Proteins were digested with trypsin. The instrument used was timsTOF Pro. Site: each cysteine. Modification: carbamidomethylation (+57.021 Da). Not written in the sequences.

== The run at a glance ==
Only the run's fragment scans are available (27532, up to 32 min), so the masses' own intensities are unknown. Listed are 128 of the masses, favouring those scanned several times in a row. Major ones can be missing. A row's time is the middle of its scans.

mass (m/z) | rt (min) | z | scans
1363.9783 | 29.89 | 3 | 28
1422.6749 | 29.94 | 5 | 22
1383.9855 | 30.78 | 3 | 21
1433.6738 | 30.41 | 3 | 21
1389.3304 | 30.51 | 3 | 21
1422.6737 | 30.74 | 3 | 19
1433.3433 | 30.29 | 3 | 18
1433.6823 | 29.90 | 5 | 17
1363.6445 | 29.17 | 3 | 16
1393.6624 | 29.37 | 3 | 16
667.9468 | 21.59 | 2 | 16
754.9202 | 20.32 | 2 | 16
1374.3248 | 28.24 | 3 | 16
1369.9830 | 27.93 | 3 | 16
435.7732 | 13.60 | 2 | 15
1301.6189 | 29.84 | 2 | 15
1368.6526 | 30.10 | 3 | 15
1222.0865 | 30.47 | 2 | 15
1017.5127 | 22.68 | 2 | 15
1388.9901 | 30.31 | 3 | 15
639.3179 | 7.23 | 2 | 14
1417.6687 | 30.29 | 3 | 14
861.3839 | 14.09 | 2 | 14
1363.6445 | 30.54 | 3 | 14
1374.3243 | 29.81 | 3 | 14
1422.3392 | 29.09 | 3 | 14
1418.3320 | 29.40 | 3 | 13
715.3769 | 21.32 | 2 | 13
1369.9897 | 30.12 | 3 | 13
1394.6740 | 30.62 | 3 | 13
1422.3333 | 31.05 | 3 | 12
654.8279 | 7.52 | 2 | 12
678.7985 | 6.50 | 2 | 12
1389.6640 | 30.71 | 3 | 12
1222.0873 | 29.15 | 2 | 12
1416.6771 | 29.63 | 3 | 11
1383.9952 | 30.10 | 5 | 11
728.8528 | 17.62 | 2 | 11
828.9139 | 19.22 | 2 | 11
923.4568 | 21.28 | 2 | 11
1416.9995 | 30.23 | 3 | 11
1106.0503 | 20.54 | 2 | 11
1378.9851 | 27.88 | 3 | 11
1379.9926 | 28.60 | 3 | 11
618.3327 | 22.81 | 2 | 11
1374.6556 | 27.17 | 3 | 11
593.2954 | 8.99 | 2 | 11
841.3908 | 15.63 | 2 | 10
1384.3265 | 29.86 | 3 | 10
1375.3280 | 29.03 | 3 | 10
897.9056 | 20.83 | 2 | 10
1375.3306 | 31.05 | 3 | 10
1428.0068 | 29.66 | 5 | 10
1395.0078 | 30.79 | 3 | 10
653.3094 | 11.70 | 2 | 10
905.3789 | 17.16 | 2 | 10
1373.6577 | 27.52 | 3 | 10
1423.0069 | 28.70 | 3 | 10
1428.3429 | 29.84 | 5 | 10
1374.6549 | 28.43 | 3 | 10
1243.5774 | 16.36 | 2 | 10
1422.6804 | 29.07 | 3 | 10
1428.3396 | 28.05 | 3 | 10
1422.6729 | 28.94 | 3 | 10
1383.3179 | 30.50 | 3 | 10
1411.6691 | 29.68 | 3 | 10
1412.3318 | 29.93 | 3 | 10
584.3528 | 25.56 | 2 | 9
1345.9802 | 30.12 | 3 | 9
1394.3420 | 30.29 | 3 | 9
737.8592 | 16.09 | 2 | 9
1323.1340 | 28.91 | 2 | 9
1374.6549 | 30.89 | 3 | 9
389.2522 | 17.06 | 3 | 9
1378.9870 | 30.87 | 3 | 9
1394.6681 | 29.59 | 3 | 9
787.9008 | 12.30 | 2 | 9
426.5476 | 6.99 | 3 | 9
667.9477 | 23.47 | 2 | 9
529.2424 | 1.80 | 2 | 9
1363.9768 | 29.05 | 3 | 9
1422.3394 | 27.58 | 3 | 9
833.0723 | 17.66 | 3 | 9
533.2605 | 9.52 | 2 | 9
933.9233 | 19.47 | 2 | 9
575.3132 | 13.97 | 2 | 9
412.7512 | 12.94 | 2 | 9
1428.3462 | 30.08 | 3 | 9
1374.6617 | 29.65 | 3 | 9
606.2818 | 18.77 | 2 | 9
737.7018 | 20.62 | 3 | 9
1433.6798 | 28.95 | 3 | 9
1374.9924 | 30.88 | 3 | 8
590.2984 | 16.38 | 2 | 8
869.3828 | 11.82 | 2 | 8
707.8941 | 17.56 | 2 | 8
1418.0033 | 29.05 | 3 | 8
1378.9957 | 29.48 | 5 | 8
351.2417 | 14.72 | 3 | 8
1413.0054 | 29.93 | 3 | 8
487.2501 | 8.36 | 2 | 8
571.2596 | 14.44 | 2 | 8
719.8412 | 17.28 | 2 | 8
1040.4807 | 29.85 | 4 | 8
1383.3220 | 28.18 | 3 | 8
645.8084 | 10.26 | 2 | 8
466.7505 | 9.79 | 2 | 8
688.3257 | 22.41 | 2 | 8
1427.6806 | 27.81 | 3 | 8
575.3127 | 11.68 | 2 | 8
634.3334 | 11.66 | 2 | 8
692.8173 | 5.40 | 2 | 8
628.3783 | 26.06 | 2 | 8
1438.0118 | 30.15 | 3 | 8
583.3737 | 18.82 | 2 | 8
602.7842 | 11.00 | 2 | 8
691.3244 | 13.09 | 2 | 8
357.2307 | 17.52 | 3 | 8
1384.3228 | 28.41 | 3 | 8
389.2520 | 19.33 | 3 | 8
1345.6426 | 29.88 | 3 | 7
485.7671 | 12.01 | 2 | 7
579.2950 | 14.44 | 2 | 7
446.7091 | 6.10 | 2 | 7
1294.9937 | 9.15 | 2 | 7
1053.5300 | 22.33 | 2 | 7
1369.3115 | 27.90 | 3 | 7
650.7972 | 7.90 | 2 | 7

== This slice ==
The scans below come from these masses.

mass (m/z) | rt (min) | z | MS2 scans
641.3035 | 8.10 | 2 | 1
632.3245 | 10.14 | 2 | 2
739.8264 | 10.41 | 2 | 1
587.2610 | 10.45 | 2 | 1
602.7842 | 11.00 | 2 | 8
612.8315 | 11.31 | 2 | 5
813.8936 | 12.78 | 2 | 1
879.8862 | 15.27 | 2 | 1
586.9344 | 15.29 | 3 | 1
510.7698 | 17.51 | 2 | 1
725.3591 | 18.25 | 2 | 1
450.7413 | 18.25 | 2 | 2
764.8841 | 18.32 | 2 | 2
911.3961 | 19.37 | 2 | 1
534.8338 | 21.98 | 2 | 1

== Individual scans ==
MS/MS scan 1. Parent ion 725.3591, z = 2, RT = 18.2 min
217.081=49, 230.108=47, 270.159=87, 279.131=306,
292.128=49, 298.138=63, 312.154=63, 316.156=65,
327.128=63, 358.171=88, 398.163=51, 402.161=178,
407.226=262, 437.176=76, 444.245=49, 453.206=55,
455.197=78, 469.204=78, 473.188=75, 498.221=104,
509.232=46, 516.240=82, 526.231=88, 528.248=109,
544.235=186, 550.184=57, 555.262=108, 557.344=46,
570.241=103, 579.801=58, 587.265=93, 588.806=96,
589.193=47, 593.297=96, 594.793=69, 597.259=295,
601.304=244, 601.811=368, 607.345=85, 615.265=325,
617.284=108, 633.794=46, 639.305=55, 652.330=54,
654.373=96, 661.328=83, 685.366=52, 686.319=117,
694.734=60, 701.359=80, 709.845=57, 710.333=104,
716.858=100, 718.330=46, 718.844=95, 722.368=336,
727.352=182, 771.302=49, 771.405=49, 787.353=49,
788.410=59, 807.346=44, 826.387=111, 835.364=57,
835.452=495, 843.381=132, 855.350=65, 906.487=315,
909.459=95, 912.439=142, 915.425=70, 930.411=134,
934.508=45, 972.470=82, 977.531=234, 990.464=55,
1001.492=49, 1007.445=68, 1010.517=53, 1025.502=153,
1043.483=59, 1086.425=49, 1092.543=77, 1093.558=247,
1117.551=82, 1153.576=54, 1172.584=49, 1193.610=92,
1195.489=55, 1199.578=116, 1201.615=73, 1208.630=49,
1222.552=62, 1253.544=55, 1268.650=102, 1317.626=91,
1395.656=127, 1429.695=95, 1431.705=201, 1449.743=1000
Potential peptides:
#1 AGAGTDAAIDSLKPY (confidence 99%)
Identified fragments: 279.131: y2, 358.171: b5, 407.226: y3, 444.245: internal-DSLK, 455.197: b6-H2O, 473.188: b6, 516.240: a7, 526.231: b7-H2O, 544.235: b7, 597.259: b8-H2O, 607.345: y5, 615.265: b8, 652.330: y13-H2O 2+, 661.328: y13 2+, 710.333: b9-H2O, 716.858: precursor-NH3 2+, 722.368: y6, 835.452: y7, 843.381: b10, 906.487: y8, 930.411: b11, 977.531: y9, 1025.502: b12-H2O, 1043.483: b12, 1092.543: y10, 1153.576: b13-H2O, 1193.610: y11, 1268.650: b14

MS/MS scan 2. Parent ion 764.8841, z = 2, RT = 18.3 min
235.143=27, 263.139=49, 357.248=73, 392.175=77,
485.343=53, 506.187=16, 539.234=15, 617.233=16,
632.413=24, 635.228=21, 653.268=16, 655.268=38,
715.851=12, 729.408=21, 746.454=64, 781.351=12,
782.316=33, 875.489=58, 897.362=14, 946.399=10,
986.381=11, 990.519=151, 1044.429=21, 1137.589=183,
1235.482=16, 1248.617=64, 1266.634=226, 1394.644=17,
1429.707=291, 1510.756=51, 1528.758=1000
Potential peptides:
#1 VYEFDENFKPLK (confidence 50%)
#2 VYEFDENFKPIK (confidence 50%)
Leucine and isoleucine cannot be told apart here.
Identified fragments for the leading candidate: 235.143: a2, 263.139: b2, 357.248: y3, 392.175: b3, 485.343: y4, 506.187: internal-FDEN, 632.413: y5, 746.454: y6, 875.489: y7, 897.362: b7, 990.519: y8, 1044.429: b8, 1137.589: y9, 1248.617: y10-H2O, 1266.634: y10, 1429.707: y11, 1528.758: precursor

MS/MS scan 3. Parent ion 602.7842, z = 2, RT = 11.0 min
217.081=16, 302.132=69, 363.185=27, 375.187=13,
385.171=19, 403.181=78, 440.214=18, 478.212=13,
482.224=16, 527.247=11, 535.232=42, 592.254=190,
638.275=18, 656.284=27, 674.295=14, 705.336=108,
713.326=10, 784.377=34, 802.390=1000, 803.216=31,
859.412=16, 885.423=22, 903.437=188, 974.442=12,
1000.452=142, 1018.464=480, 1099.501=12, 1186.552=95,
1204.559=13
Potential peptides:
#1 SVDTPLGGDSEK (confidence 99%)
Identified fragments: 217.081: internal-DT, 302.132: b3, 363.185: y3, 375.187: a4, 385.171: b4-H2O, 403.181: b4, 440.214: internal-PLGGD, 478.212: y4, 482.224: b5-H2O, 527.247: internal-PLGGDS, 535.232: y5, 592.254: y6, 705.336: y7, 784.377: y8-H2O, 802.390: y8, 885.423: y9-H2O, 903.437: y9, 1000.452: y10-H2O, 1018.464: y10, 1204.559: precursor

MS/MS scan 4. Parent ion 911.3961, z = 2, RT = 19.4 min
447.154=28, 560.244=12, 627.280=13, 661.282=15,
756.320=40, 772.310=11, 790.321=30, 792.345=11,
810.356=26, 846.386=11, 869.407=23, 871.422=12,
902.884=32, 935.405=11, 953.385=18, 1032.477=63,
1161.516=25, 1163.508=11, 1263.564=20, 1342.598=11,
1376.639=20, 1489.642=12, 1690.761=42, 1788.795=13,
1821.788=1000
Potential peptides:
#1 MAEDLTEYLEEHGER (confidence 99%)
Identified fragments: 447.154: b4, 560.244: b5, 627.280: y5, 661.282: b6, 756.320: y6, 772.310: b7-H2O, 790.321: b7, 810.356: y13 2+, 869.407: y7, 902.884: precursor-NH3 2+, 953.385: b8, 1032.477: y8, 1161.516: y9, 1690.761: y14, 1821.788: precursor

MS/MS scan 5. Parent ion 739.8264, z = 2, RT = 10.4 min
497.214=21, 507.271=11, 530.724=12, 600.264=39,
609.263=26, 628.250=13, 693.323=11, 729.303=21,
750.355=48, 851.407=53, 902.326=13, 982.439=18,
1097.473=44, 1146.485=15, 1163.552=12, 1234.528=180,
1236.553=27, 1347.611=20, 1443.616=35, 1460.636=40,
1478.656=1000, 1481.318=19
Potential peptides:
#1 MLHDMTGADSSVSK (confidence 99%)
Identified fragments: 497.214: b4, 507.271: y5, 609.263: y12-NH3 2+, 628.250: b5, 693.323: y7, 729.303: b6, 750.355: y8, 851.407: y9, 982.439: y10, 1097.473: y11, 1234.528: y12, 1347.611: y13, 1478.656: precursor

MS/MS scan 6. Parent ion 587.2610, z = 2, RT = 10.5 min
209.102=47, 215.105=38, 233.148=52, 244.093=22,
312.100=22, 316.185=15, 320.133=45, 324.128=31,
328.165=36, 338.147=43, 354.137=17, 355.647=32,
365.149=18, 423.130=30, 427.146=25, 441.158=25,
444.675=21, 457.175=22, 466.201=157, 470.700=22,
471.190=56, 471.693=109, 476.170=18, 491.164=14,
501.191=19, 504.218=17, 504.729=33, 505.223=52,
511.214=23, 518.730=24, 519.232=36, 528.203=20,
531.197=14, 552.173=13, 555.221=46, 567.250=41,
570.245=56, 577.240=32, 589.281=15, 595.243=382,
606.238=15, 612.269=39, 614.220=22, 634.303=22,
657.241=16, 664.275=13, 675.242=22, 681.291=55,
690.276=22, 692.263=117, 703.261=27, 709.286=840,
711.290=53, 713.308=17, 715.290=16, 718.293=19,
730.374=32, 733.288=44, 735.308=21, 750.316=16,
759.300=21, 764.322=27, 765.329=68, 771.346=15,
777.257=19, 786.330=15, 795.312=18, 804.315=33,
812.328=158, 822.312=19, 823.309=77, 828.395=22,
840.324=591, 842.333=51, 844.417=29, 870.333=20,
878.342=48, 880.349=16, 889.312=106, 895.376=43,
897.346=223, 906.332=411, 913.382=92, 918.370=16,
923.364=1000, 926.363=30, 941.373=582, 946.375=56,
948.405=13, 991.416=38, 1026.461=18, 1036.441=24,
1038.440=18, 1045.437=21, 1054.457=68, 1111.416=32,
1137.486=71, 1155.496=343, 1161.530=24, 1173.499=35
Potential peptides:
#1 HAEQENMTLT (confidence 99%)
Identified fragments: 209.102: b2, 233.148: y2, 244.093: internal-EN, 316.185: y3-H2O, 320.133: b3-H2O, 338.147: b3, 466.201: b4, 471.190: b8 2+, 501.191: internal-EQEN, 518.730: b9-H2O 2+, 567.250: a5, 595.243: b5, 681.291: a6, 692.263: b6-NH3, 709.286: b6, 812.328: a7, 822.312: b7-H2O, 840.324: b7, 913.382: a8, 923.364: b8-H2O, 941.373: b8, 1026.461: a9, 1054.457: b9

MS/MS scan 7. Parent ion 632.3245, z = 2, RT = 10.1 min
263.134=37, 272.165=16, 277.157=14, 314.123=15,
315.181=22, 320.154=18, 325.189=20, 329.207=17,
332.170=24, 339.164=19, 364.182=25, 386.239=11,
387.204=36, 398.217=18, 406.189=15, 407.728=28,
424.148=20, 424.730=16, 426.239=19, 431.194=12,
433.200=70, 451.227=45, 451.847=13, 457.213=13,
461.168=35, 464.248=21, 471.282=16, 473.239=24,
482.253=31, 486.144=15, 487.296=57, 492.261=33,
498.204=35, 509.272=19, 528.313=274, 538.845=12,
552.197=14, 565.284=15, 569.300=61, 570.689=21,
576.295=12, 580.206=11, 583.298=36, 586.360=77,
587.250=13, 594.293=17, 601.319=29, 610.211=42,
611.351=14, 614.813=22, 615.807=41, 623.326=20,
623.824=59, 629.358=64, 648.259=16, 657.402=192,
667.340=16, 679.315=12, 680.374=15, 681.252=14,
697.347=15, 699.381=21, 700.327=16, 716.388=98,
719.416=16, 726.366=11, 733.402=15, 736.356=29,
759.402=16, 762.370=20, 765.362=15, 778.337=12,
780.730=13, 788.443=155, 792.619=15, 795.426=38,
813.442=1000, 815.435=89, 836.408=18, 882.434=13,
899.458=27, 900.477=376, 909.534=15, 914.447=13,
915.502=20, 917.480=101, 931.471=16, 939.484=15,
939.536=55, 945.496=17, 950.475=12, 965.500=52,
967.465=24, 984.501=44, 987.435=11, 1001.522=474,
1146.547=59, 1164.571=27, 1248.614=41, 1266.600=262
Potential peptides:
#1 VYTSPSTPVQGK (confidence 90%)
Identified fragments: 263.134: b2, 315.181: y6 2+, 364.182: b3, 398.217: y8-H2O 2+, 433.200: b4-H2O, 451.227: b4, 492.261: y10-H2O 2+, 528.313: y5, 611.351: y6-H2O, 623.326: precursor-H2O 2+, 623.824: precursor-NH3 2+, 629.358: y6, 699.381: y7-NH3, 716.388: y7, 736.356: b7, 795.426: y8-H2O, 813.442: y8, 900.477: y9, 914.447: b9-H2O, 984.501: y10-NH3, 1001.522: y10, 1164.571: y11

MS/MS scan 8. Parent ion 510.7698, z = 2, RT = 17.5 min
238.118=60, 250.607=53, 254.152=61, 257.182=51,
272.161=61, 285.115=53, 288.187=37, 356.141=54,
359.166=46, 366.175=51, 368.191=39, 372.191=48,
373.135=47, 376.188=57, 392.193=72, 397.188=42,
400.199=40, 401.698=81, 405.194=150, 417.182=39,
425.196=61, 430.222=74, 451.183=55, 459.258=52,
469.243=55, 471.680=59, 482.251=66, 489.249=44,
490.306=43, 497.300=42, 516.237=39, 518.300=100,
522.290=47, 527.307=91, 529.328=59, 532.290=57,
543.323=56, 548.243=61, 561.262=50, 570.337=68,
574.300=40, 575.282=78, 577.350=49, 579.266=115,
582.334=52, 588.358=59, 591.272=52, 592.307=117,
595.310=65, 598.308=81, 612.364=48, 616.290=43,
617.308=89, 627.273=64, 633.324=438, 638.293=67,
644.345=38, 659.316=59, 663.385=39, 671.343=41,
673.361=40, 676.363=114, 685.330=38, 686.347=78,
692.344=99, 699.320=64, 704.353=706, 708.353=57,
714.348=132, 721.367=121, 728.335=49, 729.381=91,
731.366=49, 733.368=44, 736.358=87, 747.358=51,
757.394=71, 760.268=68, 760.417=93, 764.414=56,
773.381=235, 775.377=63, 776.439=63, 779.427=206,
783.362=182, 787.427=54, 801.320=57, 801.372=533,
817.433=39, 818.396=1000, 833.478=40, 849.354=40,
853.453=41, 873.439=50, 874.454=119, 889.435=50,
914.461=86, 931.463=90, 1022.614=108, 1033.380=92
Potential peptides: no confident match

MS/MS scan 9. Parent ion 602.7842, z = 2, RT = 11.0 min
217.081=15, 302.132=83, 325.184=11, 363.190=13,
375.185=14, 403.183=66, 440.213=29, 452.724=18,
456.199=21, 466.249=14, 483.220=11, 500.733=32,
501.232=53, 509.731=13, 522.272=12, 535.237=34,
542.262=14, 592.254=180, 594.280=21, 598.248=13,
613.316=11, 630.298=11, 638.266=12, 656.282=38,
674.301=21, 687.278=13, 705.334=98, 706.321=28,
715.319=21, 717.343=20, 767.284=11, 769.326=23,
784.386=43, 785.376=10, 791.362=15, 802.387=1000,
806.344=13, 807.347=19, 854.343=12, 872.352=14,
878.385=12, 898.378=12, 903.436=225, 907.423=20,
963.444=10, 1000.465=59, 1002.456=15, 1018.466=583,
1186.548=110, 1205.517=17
The same precursor as scan 3 and at about the same time. The peaks in common include scan 3's b4, y3, y5, y6, y7, y8, y9 and y10.
Potential peptides:
#1 SVDTPLGGDSEK (confidence 99%)
Identified fragments: 217.081: internal-DT, 302.132: b3, 325.184: internal-PLGG, 363.190: y3, 375.185: a4, 403.183: b4, 440.213: internal-PLGGD, 500.733: y10-H2O 2+, 501.232: y10-NH3 2+, 509.731: y10 2+, 535.237: y5, 592.254: y6, 594.280: precursor-NH3 2+, 613.316: b6, 705.334: y7, 784.386: y8-H2O, 785.376: y8-NH3, 802.387: y8, 903.436: y9, 1000.465: y10-H2O, 1018.466: y10

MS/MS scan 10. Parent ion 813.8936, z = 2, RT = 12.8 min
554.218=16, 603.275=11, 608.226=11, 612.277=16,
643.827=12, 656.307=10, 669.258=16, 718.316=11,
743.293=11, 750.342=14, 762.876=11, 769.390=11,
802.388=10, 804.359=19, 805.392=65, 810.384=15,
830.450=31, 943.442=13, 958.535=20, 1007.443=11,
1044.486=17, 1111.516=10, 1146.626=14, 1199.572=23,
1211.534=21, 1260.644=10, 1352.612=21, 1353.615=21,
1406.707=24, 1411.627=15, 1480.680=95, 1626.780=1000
Potential peptides:
#1 YGFDADKHAAYIQK (confidence 90%)
Identified fragments: 554.218: b5, 669.258: b6, 805.392: precursor-NH3 2+, 830.450: y7, 958.535: y8, 1352.612: b12, 1353.615: b12 13C, 1406.707: y12, 1480.680: b13, 1626.780: precursor

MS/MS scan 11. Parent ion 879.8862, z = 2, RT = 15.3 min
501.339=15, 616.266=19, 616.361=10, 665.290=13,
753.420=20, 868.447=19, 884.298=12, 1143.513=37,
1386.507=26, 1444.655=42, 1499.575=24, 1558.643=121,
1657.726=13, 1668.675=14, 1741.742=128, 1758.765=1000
Potential peptides:
#1 TVDNWCDDHDQILK (confidence 99%)
Identified fragments: 501.339: y4, 616.266: b5, 616.361: y5, 665.290: y10 2+, 753.420: y6, 868.447: y7, 1143.513: y9, 1386.507: b11, 1499.575: b12, 1558.643: y12, 1657.726: y13, 1758.765: precursor

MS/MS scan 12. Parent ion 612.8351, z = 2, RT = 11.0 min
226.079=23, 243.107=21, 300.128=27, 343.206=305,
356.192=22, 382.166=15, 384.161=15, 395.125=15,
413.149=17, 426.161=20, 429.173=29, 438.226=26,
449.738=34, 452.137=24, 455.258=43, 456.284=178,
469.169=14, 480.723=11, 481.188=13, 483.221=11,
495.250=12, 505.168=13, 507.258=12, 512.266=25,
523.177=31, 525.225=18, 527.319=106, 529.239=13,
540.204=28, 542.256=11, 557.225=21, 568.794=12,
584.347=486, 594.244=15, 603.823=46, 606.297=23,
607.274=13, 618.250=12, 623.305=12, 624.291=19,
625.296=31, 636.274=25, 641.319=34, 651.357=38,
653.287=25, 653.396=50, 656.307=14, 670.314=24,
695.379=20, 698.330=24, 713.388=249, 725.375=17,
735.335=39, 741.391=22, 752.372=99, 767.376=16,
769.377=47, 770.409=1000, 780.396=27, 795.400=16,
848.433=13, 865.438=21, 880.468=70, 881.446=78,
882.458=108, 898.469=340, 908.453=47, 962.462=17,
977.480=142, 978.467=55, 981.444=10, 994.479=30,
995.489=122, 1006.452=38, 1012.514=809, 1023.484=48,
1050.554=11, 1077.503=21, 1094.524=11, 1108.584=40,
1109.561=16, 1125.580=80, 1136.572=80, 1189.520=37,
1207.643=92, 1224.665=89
Potential peptides:
#1 VINQGEGAIPAR (confidence 99%)
Identified fragments: 243.107: internal-NQ, 300.128: internal-NQG, 343.206: y3, 356.192: internal-INQ, 438.226: b4-NH3, 449.738: y9 2+, 455.258: b4, 456.284: y4, 495.250: b5-NH3, 527.319: y5, 584.347: y6, 603.823: precursor-H2O 2+, 623.305: b6-H2O, 624.291: b6-NH3, 641.319: b6, 695.379: y7-H2O, 713.388: y7, 769.377: b8, 770.409: y8, 865.438: b9-NH3, 880.468: y9-H2O, 881.446: y9-NH3, 882.458: b9, 898.469: y9, 995.489: y10-NH3, 1012.514: y10, 1050.554: b11, 1125.580: y11, 1224.665: precursor

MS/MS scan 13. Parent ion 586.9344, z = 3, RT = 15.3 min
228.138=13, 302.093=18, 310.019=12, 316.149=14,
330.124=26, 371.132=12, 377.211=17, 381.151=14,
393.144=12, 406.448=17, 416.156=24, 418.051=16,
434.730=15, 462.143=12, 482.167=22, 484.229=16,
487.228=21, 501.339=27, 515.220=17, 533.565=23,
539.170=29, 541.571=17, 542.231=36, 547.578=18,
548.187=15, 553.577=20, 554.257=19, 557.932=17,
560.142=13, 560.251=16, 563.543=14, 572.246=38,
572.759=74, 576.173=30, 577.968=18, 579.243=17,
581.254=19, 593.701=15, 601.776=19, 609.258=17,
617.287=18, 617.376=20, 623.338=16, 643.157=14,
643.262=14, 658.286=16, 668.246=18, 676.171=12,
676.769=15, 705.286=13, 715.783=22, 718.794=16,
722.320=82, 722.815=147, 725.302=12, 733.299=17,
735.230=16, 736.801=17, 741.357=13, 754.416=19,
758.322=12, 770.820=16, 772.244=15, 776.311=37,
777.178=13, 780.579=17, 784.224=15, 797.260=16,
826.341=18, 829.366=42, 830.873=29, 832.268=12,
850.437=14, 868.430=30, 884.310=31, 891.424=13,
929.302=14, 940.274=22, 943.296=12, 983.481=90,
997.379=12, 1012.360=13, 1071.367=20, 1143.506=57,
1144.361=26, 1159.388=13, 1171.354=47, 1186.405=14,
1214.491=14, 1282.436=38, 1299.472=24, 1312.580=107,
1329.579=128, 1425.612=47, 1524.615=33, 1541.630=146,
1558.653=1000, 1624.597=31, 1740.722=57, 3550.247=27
Same neutral mass as scan 11, at another charge and at about the same time. Shared peaks include scan 11's y4, y9 and y12.
Potential peptides:
#1 TVDNWCDDHDQILK (confidence 90%)
Identified fragments: 316.149: b3, 377.211: y6 2+, 381.151: internal-HDQ, 416.156: internal-DNW, 434.730: y7 2+, 462.143: internal-WCD, 501.339: y4, 515.220: internal-VDNW, 581.254: precursor-NH3 3+, 722.320: y11 2+, 770.820: y12-H2O 2+, 776.311: b6, 829.366: y13 2+, 850.437: y7-H2O, 983.481: y8, 1143.506: y9, 1312.580: y10-NH3, 1329.579: y10, 1425.612: y11-H2O, 1541.630: y12-NH3, 1558.653: y12

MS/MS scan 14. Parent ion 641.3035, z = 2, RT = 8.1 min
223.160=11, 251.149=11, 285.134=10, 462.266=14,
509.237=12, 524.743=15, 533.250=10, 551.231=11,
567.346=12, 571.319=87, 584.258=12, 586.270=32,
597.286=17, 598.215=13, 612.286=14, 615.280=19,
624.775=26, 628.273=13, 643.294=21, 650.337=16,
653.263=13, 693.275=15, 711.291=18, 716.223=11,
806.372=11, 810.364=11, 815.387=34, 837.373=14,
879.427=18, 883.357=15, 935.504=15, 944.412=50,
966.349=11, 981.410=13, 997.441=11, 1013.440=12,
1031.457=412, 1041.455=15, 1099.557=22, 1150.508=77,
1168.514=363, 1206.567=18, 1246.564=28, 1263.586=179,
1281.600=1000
Potential peptides:
#1 IHSEEDERPIG (confidence 99%)
Identified fragments: 251.149: b2, 571.319: y5, 693.275: b6-H2O, 711.291: b6, 815.387: y7, 1013.440: y9-H2O, 1031.457: y9, 1150.508: y10-H2O, 1168.514: y10, 1206.567: b10, 1281.600: precursor

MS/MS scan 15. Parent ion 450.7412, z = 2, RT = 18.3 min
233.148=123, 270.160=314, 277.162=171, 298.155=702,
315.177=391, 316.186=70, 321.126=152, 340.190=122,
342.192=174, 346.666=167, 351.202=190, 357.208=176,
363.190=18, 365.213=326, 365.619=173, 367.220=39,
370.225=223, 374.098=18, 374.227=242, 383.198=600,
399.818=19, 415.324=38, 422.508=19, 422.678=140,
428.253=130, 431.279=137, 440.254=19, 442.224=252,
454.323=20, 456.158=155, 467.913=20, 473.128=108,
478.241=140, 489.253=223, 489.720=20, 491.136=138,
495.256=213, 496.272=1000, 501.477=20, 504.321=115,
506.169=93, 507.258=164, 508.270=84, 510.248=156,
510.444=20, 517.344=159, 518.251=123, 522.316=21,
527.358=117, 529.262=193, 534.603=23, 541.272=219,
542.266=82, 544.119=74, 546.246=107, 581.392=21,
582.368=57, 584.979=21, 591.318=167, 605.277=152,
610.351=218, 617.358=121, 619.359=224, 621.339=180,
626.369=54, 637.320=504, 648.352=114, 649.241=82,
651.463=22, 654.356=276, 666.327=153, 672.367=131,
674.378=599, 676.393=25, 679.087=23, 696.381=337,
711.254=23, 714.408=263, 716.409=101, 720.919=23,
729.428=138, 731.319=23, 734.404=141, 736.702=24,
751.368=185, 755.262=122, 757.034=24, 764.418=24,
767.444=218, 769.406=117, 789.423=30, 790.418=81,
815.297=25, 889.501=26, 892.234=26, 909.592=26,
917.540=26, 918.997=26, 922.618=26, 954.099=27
Potential peptides:
#1 WKPEILD (confidence 98%)
Identified fragments: 298.155: b2-NH3, 315.177: b2, 442.224: precursor-NH3 2+, 489.253: y4, 541.272: b4, 637.320: b5-NH3, 654.356: b5, 696.381: y6-H2O, 714.408: y6, 767.444: b6

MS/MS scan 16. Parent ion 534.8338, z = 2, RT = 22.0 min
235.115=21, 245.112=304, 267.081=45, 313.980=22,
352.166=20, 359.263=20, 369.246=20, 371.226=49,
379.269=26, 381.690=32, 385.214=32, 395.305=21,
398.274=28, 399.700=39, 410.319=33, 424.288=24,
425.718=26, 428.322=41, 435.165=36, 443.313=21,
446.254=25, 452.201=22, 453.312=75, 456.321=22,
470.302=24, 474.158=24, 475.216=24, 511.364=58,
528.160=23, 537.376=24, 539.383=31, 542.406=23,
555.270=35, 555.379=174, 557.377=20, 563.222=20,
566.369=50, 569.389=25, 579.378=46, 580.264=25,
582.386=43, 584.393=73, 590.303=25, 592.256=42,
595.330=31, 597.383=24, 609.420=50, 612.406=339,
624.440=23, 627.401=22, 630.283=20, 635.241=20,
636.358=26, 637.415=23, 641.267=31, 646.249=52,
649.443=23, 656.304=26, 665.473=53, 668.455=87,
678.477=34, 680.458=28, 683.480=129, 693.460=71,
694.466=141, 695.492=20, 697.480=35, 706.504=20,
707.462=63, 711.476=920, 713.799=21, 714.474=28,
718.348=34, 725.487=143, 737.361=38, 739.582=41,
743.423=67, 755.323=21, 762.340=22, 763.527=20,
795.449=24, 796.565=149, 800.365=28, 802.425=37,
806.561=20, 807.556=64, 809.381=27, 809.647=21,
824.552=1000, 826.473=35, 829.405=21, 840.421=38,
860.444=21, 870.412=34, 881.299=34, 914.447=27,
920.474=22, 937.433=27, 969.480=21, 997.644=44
Potential peptides:
#1 KLTLVGVIPE (confidence 95%)
Identified fragments: 245.112: y2, 369.246: internal-LVGV, 371.226: internal-TLVG, 428.322: a4, 456.321: b4, 537.376: b5-H2O, 555.379: b5, 612.406: b6, 683.480: a7, 693.460: b7-H2O, 711.476: b7, 796.565: a8, 806.561: b8-H2O, 824.552: b8

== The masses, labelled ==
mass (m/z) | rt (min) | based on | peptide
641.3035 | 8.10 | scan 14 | IHSEEDERPIG
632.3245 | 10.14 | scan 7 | VYTSPSTPVQGK
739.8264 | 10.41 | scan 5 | MLHDMTGADSSVSK
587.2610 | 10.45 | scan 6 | HAEQENMTLT
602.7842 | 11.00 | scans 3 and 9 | SVDTPLGGDSEK
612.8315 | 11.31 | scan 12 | VINQGEGAIPAR
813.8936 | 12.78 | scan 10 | YGFDADKHAAYIQK
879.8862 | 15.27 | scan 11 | TVDNWCDDHDQILK
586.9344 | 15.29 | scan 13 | TVDNWCDDHDQILK
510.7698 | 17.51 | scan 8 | unknown
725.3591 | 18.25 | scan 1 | AGAGTDAAIDSLKPY
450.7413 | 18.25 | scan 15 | WKPEILD
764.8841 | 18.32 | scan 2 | VYEFDENFKPLK (I or L uncertain)
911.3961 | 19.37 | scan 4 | MAEDLTEYLEEHGER
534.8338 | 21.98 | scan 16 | KLTLVGVIPE